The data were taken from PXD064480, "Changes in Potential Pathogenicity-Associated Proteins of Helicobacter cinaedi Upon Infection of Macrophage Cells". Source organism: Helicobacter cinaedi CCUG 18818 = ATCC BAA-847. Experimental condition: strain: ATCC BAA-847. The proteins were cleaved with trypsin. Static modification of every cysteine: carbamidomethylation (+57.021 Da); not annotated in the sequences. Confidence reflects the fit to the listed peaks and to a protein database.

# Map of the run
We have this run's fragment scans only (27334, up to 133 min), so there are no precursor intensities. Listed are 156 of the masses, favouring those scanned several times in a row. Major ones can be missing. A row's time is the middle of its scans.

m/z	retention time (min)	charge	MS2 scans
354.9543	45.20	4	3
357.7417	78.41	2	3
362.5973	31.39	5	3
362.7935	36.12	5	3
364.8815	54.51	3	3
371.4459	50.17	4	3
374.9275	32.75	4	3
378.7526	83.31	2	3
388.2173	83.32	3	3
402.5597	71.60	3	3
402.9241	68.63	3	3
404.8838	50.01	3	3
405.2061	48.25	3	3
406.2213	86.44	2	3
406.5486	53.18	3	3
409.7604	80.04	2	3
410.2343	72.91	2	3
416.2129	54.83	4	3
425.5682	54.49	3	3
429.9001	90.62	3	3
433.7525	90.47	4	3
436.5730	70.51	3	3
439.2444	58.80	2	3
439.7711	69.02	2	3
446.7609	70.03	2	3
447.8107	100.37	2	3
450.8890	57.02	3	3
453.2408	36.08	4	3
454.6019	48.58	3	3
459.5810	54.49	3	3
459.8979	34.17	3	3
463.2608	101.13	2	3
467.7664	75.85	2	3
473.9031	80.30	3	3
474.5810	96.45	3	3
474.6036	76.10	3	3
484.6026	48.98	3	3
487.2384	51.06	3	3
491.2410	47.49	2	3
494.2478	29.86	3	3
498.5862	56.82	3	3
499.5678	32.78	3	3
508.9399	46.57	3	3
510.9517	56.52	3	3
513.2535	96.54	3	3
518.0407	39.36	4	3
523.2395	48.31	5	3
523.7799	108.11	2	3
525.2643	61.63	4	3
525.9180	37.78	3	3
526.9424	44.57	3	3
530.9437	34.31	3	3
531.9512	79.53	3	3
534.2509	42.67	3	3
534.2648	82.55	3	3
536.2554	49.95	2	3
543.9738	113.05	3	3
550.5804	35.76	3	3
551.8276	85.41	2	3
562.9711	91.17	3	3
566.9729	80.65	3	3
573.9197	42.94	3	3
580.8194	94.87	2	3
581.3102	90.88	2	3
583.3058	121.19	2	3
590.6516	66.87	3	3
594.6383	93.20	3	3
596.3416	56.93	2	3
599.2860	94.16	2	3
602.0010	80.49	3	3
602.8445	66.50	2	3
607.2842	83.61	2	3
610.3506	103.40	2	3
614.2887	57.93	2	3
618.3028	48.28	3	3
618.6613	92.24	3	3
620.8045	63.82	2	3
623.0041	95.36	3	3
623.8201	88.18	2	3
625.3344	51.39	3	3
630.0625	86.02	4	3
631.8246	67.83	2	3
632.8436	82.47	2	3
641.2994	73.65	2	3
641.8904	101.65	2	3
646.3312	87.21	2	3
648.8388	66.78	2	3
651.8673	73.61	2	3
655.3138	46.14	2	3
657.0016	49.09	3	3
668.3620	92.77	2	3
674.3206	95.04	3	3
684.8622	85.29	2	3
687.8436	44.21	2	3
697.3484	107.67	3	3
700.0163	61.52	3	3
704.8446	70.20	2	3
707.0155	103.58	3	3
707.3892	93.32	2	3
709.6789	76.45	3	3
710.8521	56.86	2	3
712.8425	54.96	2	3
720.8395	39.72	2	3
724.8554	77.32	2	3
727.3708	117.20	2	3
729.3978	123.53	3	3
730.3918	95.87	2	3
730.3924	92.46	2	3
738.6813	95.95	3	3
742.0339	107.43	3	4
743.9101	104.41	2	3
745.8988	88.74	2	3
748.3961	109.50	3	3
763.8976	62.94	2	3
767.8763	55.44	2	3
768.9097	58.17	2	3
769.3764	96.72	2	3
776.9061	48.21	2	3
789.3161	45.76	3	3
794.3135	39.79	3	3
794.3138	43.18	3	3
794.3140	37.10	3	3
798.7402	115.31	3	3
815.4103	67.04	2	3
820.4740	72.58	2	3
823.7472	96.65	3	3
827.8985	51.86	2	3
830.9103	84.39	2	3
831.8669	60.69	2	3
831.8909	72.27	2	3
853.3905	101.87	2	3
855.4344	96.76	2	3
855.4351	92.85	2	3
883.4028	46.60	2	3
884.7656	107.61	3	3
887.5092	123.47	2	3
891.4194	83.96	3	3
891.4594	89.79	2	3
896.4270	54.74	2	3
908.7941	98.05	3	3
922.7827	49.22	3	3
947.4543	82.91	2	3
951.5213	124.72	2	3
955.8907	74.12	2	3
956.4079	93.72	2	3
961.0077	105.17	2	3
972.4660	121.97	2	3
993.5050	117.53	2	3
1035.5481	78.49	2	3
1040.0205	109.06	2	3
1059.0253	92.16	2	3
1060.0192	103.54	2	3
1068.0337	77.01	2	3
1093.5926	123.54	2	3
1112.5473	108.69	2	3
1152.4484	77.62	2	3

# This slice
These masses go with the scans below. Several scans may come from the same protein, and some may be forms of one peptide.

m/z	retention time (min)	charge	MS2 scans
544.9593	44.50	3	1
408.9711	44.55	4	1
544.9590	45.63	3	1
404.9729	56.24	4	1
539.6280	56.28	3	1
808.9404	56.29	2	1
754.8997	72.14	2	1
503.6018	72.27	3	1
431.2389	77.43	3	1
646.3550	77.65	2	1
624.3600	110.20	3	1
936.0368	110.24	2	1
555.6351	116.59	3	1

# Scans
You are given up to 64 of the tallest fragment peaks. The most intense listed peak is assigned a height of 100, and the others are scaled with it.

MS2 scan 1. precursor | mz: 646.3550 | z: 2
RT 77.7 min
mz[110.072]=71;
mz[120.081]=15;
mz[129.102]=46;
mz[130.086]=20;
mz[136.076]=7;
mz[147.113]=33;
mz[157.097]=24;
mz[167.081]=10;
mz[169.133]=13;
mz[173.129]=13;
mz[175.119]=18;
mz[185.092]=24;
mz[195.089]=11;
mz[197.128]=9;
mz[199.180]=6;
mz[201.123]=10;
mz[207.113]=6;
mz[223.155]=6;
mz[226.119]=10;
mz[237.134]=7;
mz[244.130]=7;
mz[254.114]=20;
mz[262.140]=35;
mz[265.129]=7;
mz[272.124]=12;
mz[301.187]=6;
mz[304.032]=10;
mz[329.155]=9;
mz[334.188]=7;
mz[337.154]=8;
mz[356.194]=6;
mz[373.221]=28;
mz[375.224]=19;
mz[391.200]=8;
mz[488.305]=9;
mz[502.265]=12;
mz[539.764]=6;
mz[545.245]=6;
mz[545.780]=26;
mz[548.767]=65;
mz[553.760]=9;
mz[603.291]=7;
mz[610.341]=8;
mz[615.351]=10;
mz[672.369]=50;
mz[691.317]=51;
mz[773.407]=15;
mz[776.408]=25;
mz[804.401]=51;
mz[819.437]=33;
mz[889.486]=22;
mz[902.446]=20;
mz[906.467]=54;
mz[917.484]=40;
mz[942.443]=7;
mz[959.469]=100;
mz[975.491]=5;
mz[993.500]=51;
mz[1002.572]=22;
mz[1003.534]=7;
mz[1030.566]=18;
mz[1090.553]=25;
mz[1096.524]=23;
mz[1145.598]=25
Best hit: RGDFSQILLDK (99%)
From: phosphoglycolate phosphatase (HCBAA847_1271, A0AAI8QH83)
Explained peaks: 147.113 is y1 | 262.140 is y2 | 375.224 is y3 | 488.305 is y4 | 329.155 is b3 | 691.317 is b6 | 804.401 is b7 | 917.484 is b8 | 1030.566 is b9 | 1145.598 is b10 | 129.102 is y1-H2O | 130.086 is y1-NH3 | 244.130 is y2-H2O | 545.245 is b5-H2O | 337.154 is b6-H2O²⁺ | 776.408 is a7 | 889.486 is a8 | 1002.572 is a9 | 120.081 is immonium F
Probably co-isolated: LSPSSFGLEPTR (2+, m/z 645.84): 175.119 is y1 | 201.123 is b2 | 373.221 is y3 | 502.265 is y4 | 672.369 is y6 | 819.437 is y7 | 906.467 is y8 | 993.500 is y9 | 1090.553 is y10

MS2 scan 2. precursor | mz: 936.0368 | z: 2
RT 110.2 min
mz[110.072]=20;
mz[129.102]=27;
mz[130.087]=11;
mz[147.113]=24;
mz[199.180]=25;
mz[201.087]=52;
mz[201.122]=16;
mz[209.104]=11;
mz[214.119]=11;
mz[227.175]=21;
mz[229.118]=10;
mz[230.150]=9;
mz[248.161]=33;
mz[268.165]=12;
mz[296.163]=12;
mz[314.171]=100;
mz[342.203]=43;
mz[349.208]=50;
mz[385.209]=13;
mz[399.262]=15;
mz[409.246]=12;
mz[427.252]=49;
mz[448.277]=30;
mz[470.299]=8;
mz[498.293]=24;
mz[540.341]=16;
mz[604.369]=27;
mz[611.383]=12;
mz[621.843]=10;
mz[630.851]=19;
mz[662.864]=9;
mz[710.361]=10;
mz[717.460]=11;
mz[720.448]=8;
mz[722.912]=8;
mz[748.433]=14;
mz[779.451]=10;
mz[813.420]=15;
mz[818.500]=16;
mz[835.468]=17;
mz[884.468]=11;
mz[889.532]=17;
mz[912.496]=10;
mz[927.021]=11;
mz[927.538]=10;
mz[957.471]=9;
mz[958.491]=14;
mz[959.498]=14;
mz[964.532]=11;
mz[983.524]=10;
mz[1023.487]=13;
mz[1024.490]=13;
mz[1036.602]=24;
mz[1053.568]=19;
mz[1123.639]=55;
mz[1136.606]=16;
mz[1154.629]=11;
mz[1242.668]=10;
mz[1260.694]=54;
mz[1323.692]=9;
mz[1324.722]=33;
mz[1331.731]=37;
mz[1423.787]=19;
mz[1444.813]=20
Best hit: EAIILAHSFATLGVVTTK (99%)
From: phosphoglycolate phosphatase (HCBAA847_1271, A0AAI8QH83)
Explained peaks: 147.113 is y1 | 248.161 is y2 | 349.208 is y3 | 448.277 is y4 | 604.369 is y6 | 717.460 is y7 | 818.500 is y8 | 889.532 is y9 | 1036.602 is y10 | 1123.639 is y11 | 1260.694 is y12 | 630.851 is y12²⁺ | 1331.731 is y13 | 1444.813 is y14 | 722.912 is y14²⁺ | 779.451 is y15²⁺ | 201.087 is b2 | 314.171 is b3 | 427.252 is b4 | 540.341 is b5 | 611.383 is b6 | 748.433 is b7 | 835.468 is b8 | 1053.568 is b10 | 1154.629 is b11 | 1324.722 is b13 | 662.864 is b13²⁺ | 1423.787 is b14 | 129.102 is y1-H2O | 130.087 is y1-NH3 | 230.150 is y2-H2O | 1242.668 is y12-H2O | 621.843 is y12-H2O²⁺ | 296.163 is b3-H2O | 409.246 is b4-H2O | 964.532 is b9-H2O | 1136.606 is b11-H2O | 399.262 is a4 | 927.021 is precursor-H2O²⁺ | 199.180 is internal II-CO | 201.122 is internal VT | 209.104 is internal AH | 227.175 is internal II | 110.072 is immonium H

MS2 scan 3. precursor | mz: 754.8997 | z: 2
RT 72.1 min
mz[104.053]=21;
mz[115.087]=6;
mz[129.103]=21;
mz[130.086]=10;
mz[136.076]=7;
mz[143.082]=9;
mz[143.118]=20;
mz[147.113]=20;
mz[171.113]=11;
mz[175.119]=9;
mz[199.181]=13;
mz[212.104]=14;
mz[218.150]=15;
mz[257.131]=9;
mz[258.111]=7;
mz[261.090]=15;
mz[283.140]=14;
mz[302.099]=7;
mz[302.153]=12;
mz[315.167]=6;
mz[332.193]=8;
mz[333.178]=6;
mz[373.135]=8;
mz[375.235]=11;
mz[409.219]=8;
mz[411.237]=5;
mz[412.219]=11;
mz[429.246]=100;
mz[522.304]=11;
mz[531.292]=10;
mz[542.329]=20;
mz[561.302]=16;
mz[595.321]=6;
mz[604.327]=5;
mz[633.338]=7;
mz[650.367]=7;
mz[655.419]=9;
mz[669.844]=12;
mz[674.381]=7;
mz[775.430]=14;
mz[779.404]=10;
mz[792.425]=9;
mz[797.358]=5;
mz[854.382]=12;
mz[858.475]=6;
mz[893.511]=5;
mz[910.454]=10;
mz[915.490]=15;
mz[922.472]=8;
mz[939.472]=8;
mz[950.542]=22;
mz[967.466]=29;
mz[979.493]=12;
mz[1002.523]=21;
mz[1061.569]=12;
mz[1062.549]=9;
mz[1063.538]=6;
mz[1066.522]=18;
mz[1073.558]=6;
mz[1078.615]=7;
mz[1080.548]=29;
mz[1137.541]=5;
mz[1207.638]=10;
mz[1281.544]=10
Best hit: GLMEQGTHLLPNAK (99%)
From: phosphoglycolate phosphatase (HCBAA847_1271, A0AAI8QH83)
Explained peaks: 147.113 is y1 | 218.150 is y2 | 332.193 is y3 | 429.246 is y4 | 542.329 is y5 | 655.419 is y6 | 893.511 is y8 | 950.542 is y9 | 1207.638 is y11 | 604.327 is y11²⁺ | 669.844 is y12²⁺ | 171.113 is b2 | 302.153 is b3 | 854.382 is b8 | 967.466 is b9 | 1080.548 is b10 | 129.103 is y1-H2O | 130.086 is y1-NH3 | 315.167 is y3-NH3 | 411.237 is y4-H2O | 412.219 is y4-NH3 | 1061.569 is y10-NH3 | 531.292 is y10-NH3²⁺ | 595.321 is y11-H2O²⁺ | 1062.549 is b10-H2O | 143.118 is a2 | 939.472 is a9 | 212.104 is internal PN | 261.090 is internal ME | 283.140 is internal PNA | 409.219 is internal GTHL | 104.053 is immonium M

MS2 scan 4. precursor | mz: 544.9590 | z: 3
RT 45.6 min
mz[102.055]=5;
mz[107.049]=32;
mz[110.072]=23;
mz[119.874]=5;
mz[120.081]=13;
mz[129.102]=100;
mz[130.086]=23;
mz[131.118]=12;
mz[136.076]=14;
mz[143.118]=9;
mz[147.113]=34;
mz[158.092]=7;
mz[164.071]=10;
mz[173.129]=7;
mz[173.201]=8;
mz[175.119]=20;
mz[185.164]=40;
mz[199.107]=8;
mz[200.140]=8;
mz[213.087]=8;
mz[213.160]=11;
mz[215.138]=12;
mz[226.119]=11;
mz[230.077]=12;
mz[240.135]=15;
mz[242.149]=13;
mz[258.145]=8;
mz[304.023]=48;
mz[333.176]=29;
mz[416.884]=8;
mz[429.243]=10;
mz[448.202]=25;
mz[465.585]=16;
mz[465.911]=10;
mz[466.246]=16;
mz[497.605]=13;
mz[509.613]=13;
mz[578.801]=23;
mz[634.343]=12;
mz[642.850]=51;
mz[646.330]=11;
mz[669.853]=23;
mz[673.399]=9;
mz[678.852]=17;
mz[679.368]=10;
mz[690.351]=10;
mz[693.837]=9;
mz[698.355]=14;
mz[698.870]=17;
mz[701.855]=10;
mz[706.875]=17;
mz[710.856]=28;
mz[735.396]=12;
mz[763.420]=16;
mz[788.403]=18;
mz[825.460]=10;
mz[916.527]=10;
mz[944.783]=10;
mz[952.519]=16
Best hit: VLEM(+15.99)LDKDKEIQR (90%)
From: phosphoglycolate phosphatase (HCBAA847_1271, A0AAI8QH83)
Explained peaks: 175.119 is y1 | 673.399 is y5 | 916.527 is y7 | 646.330 is y10²⁺ | 710.856 is y11²⁺ | 213.160 is b2 | 158.092 is y1-NH3 | 701.855 is y11-H2O²⁺ | 185.164 is a2 | 102.055 is immonium E

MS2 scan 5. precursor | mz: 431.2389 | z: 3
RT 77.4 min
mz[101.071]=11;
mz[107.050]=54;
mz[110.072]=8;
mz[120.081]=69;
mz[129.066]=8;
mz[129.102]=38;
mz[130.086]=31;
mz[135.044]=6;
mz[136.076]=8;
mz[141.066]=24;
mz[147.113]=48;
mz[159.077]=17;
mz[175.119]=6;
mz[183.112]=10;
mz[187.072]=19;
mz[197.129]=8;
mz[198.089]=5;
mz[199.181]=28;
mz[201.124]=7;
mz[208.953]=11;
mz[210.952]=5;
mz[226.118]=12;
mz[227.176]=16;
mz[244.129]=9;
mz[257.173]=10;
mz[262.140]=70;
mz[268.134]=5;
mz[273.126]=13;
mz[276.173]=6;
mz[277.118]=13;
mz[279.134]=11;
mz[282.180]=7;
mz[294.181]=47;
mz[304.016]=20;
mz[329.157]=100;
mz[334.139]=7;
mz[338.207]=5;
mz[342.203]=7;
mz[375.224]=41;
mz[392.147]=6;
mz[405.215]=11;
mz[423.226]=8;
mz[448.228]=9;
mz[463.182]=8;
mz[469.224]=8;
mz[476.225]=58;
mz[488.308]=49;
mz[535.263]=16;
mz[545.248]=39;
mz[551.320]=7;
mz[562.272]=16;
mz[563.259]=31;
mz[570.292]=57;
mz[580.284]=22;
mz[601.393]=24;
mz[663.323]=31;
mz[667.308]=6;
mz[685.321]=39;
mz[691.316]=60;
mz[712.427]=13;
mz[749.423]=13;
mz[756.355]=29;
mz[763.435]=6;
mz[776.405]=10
The same neutral mass as scan 1, at another charge and at about the same time. The peaks in common include that scan's b3, b6, y1, y2, y3 and y4.
Best hit: RGDFSQILLDK (99%)
From: phosphoglycolate phosphatase (HCBAA847_1271, A0AAI8QH83)
Explained peaks: 147.113 is y1 | 262.140 is y2 | 375.224 is y3 | 488.308 is y4 | 601.393 is y5 | 329.157 is b3 | 476.225 is b4 | 563.259 is b5 | 691.316 is b6 | 129.102 is y1-H2O | 130.086 is y1-NH3 | 244.129 is y2-H2O | 712.427 is y6-NH3 | 545.248 is b5-H2O | 273.126 is b5-H2O²⁺ | 448.228 is a4 | 535.263 is a5 | 663.323 is a6 | 199.181 is internal IL-CO | 227.176 is internal IL | 342.203 is internal LLD | 101.071 is immonium Q | 120.081 is immonium F

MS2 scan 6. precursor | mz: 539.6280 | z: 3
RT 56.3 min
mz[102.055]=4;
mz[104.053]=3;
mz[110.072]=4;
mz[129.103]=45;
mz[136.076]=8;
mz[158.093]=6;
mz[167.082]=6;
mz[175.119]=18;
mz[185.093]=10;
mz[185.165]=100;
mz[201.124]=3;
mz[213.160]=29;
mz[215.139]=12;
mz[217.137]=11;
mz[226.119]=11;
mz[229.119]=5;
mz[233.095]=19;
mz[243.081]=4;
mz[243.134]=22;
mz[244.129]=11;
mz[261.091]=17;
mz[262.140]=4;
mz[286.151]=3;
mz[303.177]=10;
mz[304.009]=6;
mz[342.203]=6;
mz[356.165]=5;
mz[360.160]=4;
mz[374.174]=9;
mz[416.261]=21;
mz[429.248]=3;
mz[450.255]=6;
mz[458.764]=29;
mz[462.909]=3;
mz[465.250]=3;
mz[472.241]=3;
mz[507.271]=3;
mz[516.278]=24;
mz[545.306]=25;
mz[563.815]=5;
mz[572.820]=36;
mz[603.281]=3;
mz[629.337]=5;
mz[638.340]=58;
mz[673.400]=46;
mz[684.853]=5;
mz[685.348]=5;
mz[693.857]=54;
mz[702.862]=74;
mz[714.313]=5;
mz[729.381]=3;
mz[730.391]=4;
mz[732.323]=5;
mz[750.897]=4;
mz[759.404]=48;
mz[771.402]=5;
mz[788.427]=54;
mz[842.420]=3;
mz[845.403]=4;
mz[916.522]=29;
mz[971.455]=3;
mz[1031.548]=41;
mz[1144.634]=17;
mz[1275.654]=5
Relative to scan 4, this peptide measures about 15.99 Da lighter. The peaks in common include that scan's b2, y1, y5 and y7. Shifted by that mass, divided by the ion's charge: that scan's y10²⁺ to 638.340, y11²⁺ to 702.862.
Best hit: VLEMLDKDKEIQR (99%)
From: phosphoglycolate phosphatase (HCBAA847_1271, A0AAI8QH83)
Explained peaks: 175.119 is y1 | 303.177 is y2 | 416.261 is y3 | 545.306 is y4 | 673.400 is y5 | 788.427 is y6 | 916.522 is y7 | 458.764 is y7²⁺ | 1031.548 is y8 | 516.278 is y8²⁺ | 1144.634 is y9 | 572.820 is y9²⁺ | 638.340 is y10²⁺ | 702.862 is y11²⁺ | 759.404 is y12²⁺ | 213.160 is b2 | 342.203 is b3 | 158.093 is y1-NH3 | 286.151 is y2-NH3 | 771.402 is y6-NH3 | 450.255 is y7-NH3²⁺ | 507.271 is y8-H2O²⁺ | 563.815 is y9-H2O²⁺ | 629.337 is y10-H2O²⁺ | 693.857 is y11-H2O²⁺ | 750.897 is y12-NH3²⁺ | 185.165 is a2 | 201.124 is internal LD-CO | 215.139 is internal LE-CO | 229.119 is internal LD | 233.095 is internal EM-CO | 243.081 is internal EM-H2O | 243.134 is internal LE | 244.129 is internal DK | 261.091 is internal EM | 356.165 is internal LEM-H2O | 360.160 is internal MLD | 374.174 is internal LEM | 472.241 is internal LDKD | 102.055 is immonium E | 104.053 is immonium M

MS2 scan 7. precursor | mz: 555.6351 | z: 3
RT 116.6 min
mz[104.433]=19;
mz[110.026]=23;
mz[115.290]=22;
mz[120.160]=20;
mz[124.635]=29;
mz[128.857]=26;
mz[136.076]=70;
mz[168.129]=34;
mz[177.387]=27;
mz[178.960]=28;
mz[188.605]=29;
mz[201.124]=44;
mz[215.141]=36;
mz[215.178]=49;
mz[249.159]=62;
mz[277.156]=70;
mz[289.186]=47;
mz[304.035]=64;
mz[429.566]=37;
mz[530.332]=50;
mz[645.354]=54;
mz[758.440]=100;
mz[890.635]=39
Best hit: IYMIGDTILDIQAAK (90%)
From: phosphoglycolate phosphatase (HCBAA847_1271, A0AAI8QH83)
Explained peaks: 289.186 is y3 | 530.332 is y5 | 645.354 is y6 | 758.440 is y7 | 277.156 is b2 | 201.124 is y2-NH3 | 249.159 is a2 | 215.141 is internal TI | 136.076 is immonium Y

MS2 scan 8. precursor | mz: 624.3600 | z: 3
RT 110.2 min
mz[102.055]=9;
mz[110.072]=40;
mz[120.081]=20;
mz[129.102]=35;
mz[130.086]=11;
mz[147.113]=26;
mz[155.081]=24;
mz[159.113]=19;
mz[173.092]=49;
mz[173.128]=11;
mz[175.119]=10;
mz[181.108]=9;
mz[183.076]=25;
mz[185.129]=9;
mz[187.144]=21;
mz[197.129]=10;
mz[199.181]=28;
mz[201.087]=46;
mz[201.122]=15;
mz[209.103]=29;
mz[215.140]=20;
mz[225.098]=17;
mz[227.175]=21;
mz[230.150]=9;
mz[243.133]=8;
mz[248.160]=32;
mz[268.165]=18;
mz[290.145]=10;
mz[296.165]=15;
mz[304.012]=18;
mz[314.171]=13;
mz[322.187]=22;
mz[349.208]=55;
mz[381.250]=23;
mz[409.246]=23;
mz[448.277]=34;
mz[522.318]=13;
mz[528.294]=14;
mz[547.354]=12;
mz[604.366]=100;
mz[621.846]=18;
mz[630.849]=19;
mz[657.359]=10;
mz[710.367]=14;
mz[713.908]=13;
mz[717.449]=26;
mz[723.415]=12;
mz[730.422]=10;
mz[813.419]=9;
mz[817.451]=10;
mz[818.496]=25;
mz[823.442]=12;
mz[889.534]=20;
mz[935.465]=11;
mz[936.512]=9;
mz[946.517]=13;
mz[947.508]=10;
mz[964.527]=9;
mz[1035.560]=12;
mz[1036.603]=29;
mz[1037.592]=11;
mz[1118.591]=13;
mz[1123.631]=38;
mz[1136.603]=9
Same neutral mass as scan 2, in a different charge state and at about the same time. Recurring here: that scan's y4, y6, y7, y8, y9, y10, y11 and y12²⁺.
Best hit: EAIILAHSFATLGVVTTK (99%)
From: phosphoglycolate phosphatase (HCBAA847_1271, A0AAI8QH83)
Explained peaks: 147.113 is y1 | 248.160 is y2 | 349.208 is y3 | 448.277 is y4 | 604.366 is y6 | 717.449 is y7 | 818.496 is y8 | 889.534 is y9 | 1036.603 is y10 | 1123.631 is y11 | 630.849 is y12²⁺ | 201.087 is b2 | 314.171 is b3 | 129.102 is y1-H2O | 130.086 is y1-NH3 | 230.150 is y2-H2O | 621.846 is y12-H2O²⁺ | 657.359 is y13-H2O²⁺ | 713.908 is y14-H2O²⁺ | 183.076 is b2-H2O | 409.246 is b4-H2O | 730.422 is b7-H2O | 817.451 is b8-H2O | 964.527 is b9-H2O | 1035.560 is b10-H2O | 1136.603 is b11-H2O | 102.055 is a1 | 173.092 is a2 | 173.128 is internal VT-CO | 181.108 is internal AH-CO | 185.129 is internal AI | 187.144 is internal TL-CO | 197.129 is internal TL-H2O | 199.181 is internal II-CO | 201.122 is internal VT | 209.103 is internal AH | 215.140 is internal TL | 225.098 is internal HS | 227.175 is internal II | 322.187 is internal LAH | 110.072 is immonium H | 120.081 is immonium F

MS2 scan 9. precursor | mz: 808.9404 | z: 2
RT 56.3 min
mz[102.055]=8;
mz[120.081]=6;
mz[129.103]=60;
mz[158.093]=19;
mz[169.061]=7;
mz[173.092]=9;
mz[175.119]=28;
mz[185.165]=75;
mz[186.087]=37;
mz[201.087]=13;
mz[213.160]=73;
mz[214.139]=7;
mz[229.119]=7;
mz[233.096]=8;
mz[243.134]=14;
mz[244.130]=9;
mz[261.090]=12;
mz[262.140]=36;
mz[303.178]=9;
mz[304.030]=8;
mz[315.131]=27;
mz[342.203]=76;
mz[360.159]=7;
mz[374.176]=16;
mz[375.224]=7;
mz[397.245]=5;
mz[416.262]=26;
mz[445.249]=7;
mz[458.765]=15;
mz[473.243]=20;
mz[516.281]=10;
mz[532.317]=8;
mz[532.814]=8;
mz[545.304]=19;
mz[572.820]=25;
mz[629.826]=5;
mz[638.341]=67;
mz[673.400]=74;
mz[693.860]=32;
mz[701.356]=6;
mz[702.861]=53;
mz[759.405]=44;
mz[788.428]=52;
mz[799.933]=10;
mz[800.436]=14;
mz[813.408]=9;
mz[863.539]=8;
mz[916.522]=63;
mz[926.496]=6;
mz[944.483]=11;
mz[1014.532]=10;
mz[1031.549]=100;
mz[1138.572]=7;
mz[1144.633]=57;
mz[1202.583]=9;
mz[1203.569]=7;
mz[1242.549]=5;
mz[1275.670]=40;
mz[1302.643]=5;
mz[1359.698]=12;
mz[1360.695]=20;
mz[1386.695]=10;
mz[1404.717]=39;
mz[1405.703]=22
The same neutral mass as scan 6, in a different charge state and at about the same time. The peaks in common include that scan's y7²⁺, y8, y8²⁺, y9, y9²⁺, y10²⁺, y11²⁺ and y12²⁺.
Best hit: VLEMLDKDKEIQR (99%)
From: phosphoglycolate phosphatase (HCBAA847_1271, A0AAI8QH83)
Explained peaks: 175.119 is y1 | 303.178 is y2 | 416.262 is y3 | 545.304 is y4 | 673.400 is y5 | 788.428 is y6 | 916.522 is y7 | 458.765 is y7²⁺ | 1031.549 is y8 | 516.281 is y8²⁺ | 1144.633 is y9 | 572.820 is y9²⁺ | 1275.670 is y10 | 638.341 is y10²⁺ | 1404.717 is y11 | 702.861 is y11²⁺ | 759.405 is y12²⁺ | 213.160 is b2 | 342.203 is b3 | 473.243 is b4 | 701.356 is b6 | 944.483 is b8 | 158.093 is y1-NH3 | 1014.532 is y8-NH3 | 629.826 is y10-NH3²⁺ | 1386.695 is y11-H2O | 693.860 is y11-H2O²⁺ | 185.165 is a2 | 445.249 is a4 | 799.933 is precursor-H2O²⁺ | 229.119 is internal LD | 233.096 is internal EM-CO | 243.134 is internal LE | 244.130 is internal DK | 261.090 is internal EM | 360.159 is internal MLD | 374.176 is internal LEM | 102.055 is immonium E | 800.436 is precursor-H2O²⁺ M+1
Probably co-isolated: NAEVEM(+15.99)IHDSVIKD (2+, m/z 808.39): 186.087 is b2 | 262.140 is y2 | 315.131 is b3 | 375.224 is y3 | 813.408 is y7 | 926.496 is y8

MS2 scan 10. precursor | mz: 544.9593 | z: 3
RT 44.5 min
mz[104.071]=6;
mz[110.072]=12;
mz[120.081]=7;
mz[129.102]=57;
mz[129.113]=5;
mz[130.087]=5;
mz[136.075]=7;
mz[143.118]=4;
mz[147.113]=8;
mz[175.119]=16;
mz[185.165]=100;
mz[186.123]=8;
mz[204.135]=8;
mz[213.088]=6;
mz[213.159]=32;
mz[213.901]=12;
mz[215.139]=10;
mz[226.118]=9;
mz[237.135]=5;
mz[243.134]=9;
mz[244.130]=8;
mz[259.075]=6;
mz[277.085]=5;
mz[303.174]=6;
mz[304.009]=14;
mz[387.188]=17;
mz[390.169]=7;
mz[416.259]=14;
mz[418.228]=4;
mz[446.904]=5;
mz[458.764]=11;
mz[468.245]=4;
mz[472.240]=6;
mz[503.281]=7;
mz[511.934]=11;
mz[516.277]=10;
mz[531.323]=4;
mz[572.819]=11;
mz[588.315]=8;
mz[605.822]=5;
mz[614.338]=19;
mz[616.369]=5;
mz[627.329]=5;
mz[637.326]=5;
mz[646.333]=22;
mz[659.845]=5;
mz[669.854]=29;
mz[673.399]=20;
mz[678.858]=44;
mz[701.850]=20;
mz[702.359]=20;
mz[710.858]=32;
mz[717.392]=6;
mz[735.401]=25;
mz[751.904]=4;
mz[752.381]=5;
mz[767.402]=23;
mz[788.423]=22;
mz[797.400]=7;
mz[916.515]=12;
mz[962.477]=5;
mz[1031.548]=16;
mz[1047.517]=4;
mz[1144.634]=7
Same precursor as scan 4. The peaks in common include scan 4's b2, y1, y5, y7, y10²⁺ and y11²⁺.
Best hit: VLEM(+15.99)LDKDKEIQR (99%)
From: phosphoglycolate phosphatase (HCBAA847_1271, A0AAI8QH83)
Explained peaks: 175.119 is y1 | 303.174 is y2 | 416.259 is y3 | 673.399 is y5 | 788.423 is y6 | 916.515 is y7 | 458.764 is y7²⁺ | 1031.548 is y8 | 516.277 is y8²⁺ | 1144.634 is y9 | 572.819 is y9²⁺ | 646.333 is y10²⁺ | 710.858 is y11²⁺ | 767.402 is y12²⁺ | 511.934 is y12³⁺ | 213.159 is b2 | 614.338 is y10-CH4SO²⁺ | 637.326 is y10-H2O²⁺ | 678.858 is y11-CH4SO²⁺ | 701.850 is y11-H2O²⁺ | 735.401 is y12-CH4SO²⁺ | 185.165 is a2 | 215.139 is internal LE-CO | 243.134 is internal LE | 244.130 is internal DK | 259.075 is internal EM(+15.99)-H2O | 277.085 is internal EM(+15.99) | 390.169 is internal LEM(+15.99) | 472.240 is internal LDKD | 129.113 is immonium R

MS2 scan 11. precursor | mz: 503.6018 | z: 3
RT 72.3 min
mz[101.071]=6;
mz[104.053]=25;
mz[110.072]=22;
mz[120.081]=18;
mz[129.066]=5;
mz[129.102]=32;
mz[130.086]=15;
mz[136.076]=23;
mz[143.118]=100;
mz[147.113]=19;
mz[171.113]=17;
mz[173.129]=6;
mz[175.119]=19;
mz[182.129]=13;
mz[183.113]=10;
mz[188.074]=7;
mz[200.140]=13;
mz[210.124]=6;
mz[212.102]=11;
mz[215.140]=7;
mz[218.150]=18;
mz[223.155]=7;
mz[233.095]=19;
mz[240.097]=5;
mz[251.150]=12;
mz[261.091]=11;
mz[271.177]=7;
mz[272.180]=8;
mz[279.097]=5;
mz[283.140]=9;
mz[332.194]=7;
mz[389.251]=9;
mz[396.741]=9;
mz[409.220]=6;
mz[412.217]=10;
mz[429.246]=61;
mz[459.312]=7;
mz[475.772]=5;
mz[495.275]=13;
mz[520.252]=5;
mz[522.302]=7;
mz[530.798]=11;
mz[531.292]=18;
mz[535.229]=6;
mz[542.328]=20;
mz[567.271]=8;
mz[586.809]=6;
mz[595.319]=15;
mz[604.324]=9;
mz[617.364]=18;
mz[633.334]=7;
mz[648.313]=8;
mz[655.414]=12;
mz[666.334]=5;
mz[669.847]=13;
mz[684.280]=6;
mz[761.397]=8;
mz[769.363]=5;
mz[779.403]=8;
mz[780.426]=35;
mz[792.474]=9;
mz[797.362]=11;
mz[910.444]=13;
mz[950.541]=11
The same neutral mass as scan 3, at another charge and at about the same time. The peaks in common include that scan's y2, y3, y4, y5, y6, y9, y11²⁺ and y12²⁺.
Best hit: GLMEQGTHLLPNAK (99%)
From: phosphoglycolate phosphatase (HCBAA847_1271, A0AAI8QH83)
Explained peaks: 147.113 is y1 | 218.150 is y2 | 332.194 is y3 | 429.246 is y4 | 542.328 is y5 | 655.414 is y6 | 792.474 is y7 | 396.741 is y7²⁺ | 950.541 is y9 | 475.772 is y9²⁺ | 604.324 is y11²⁺ | 669.847 is y12²⁺ | 171.113 is b2 | 129.102 is y1-H2O | 130.086 is y1-NH3 | 200.140 is y2-H2O | 412.217 is y4-NH3 | 530.798 is y10-H2O²⁺ | 531.292 is y10-NH3²⁺ | 595.319 is y11-H2O²⁺ | 143.118 is a2 | 212.102 is internal PN | 223.155 is internal HL-CO | 233.095 is internal ME-CO | 251.150 is internal HL | 261.091 is internal ME | 283.140 is internal PNA | 409.220 is internal GTHL | 101.071 is immonium Q | 104.053 is immonium M | 110.072 is immonium H

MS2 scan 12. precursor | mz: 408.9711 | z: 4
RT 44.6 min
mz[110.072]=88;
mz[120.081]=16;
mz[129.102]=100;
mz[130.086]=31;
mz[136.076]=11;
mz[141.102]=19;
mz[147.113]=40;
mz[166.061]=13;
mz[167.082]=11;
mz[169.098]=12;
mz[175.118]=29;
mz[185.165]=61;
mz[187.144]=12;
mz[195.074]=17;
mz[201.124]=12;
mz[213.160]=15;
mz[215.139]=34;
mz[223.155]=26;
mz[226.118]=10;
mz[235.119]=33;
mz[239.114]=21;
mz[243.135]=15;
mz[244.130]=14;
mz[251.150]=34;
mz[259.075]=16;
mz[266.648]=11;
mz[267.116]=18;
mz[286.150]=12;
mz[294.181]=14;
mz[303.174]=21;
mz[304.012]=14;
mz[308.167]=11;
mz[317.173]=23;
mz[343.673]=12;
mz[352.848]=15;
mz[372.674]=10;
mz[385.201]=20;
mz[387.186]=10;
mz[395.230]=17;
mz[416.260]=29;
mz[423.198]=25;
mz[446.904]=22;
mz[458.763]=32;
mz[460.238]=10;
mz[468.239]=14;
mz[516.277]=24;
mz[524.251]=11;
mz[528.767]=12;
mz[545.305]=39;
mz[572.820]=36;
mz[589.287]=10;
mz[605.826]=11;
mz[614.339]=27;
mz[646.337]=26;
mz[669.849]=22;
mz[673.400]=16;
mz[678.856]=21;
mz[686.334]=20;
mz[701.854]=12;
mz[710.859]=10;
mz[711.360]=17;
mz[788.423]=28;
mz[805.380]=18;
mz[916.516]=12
Same neutral mass as scan 4, at another charge. Shared peaks include scan 4's b2, y1, y5, y7, y10²⁺ and y11²⁺.
Best hit: VLEM(+15.99)LDKDKEIQR (99%)
From: phosphoglycolate phosphatase (HCBAA847_1271, A0AAI8QH83)
Explained peaks: 175.118 is y1 | 303.174 is y2 | 416.260 is y3 | 545.305 is y4 | 673.400 is y5 | 788.423 is y6 | 916.516 is y7 | 458.763 is y7²⁺ | 516.277 is y8²⁺ | 572.820 is y9²⁺ | 646.337 is y10²⁺ | 710.859 is y11²⁺ | 213.160 is b2 | 286.150 is y2-NH3 | 614.339 is y10-CH4SO²⁺ | 678.856 is y11-CH4SO²⁺ | 701.854 is y11-H2O²⁺ | 185.165 is a2 | 711.360 is y11²⁺ M+1

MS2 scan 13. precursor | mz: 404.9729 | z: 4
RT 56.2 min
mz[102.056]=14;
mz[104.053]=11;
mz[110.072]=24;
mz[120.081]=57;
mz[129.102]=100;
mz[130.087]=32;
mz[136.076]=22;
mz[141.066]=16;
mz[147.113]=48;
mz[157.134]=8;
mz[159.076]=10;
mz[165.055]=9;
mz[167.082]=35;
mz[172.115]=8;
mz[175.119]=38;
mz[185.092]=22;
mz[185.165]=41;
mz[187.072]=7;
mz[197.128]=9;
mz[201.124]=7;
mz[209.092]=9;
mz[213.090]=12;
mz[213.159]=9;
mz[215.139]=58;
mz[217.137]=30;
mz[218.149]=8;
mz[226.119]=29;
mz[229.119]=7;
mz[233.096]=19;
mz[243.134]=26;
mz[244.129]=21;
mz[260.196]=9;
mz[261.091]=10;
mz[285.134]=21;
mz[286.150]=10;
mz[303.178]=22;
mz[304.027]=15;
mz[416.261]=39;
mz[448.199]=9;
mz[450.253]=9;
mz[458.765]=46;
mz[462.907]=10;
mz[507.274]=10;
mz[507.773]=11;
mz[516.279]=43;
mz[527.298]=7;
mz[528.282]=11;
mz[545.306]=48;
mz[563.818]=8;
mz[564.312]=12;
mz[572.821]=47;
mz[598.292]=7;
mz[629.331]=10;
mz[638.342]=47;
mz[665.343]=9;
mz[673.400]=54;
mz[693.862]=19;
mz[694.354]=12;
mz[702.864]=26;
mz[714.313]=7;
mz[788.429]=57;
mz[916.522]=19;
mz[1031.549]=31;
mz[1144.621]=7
The same neutral mass as scan 6, in a different charge state and at about the same time. Shared peaks include scan 6's y6, y7, y7²⁺, y8, y8²⁺, y9²⁺, y10²⁺ and y11²⁺.
Best hit: VLEMLDKDKEIQR (99%)
From: phosphoglycolate phosphatase (HCBAA847_1271, A0AAI8QH83)
Explained peaks: 175.119 is y1 | 303.178 is y2 | 416.261 is y3 | 545.306 is y4 | 673.400 is y5 | 788.429 is y6 | 916.522 is y7 | 458.765 is y7²⁺ | 1031.549 is y8 | 516.279 is y8²⁺ | 572.821 is y9²⁺ | 638.342 is y10²⁺ | 702.864 is y11²⁺ | 213.159 is b2 | 286.150 is y2-NH3 | 527.298 is y4-H2O | 528.282 is y4-NH3 | 450.253 is y7-NH3²⁺ | 507.274 is y8-H2O²⁺ | 563.818 is y9-H2O²⁺ | 564.312 is y9-NH3²⁺ | 629.331 is y10-H2O²⁺ | 693.862 is y11-H2O²⁺ | 694.354 is y11-NH3²⁺ | 185.165 is a2 | 201.124 is internal LD-CO | 215.139 is internal LE-CO | 229.119 is internal LD | 233.096 is internal EM-CO | 243.134 is internal LE | 244.129 is internal DK | 261.091 is internal EM | 102.056 is immonium E | 104.053 is immonium M | 507.773 is y8-H2O²⁺ M+1

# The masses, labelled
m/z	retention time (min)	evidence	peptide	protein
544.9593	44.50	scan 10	VLEM(+15.99)LDKDKEIQR	phosphoglycolate phosphatase (A0AAI8QH83)
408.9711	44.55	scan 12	VLEM(+15.99)LDKDKEIQR	phosphoglycolate phosphatase (A0AAI8QH83)
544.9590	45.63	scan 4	VLEM(+15.99)LDKDKEIQR	phosphoglycolate phosphatase (A0AAI8QH83)
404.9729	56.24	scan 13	VLEMLDKDKEIQR	phosphoglycolate phosphatase (A0AAI8QH83)
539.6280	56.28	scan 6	VLEMLDKDKEIQR	phosphoglycolate phosphatase (A0AAI8QH83)
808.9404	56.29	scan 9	VLEMLDKDKEIQR	phosphoglycolate phosphatase (A0AAI8QH83)
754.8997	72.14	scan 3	GLMEQGTHLLPNAK	phosphoglycolate phosphatase (A0AAI8QH83)
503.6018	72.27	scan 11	GLMEQGTHLLPNAK	phosphoglycolate phosphatase (A0AAI8QH83)
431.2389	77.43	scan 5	RGDFSQILLDK	phosphoglycolate phosphatase (A0AAI8QH83)
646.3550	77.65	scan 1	RGDFSQILLDK	phosphoglycolate phosphatase (A0AAI8QH83)
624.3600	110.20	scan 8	EAIILAHSFATLGVVTTK	phosphoglycolate phosphatase (A0AAI8QH83)
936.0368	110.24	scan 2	EAIILAHSFATLGVVTTK	phosphoglycolate phosphatase (A0AAI8QH83)
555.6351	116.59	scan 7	IYMIGDTILDIQAAK	phosphoglycolate phosphatase (A0AAI8QH83)

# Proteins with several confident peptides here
- Scans 1, 2, 3, 4, 5, 6, 7, 8, 9, 10, 11, 12 and 13: 5 peptides of phosphoglycolate phosphatase (HCBAA847_1271, A0AAI8QH83). These scans cover residues 78-120, 149-161 and 164-178 of its 221 residues.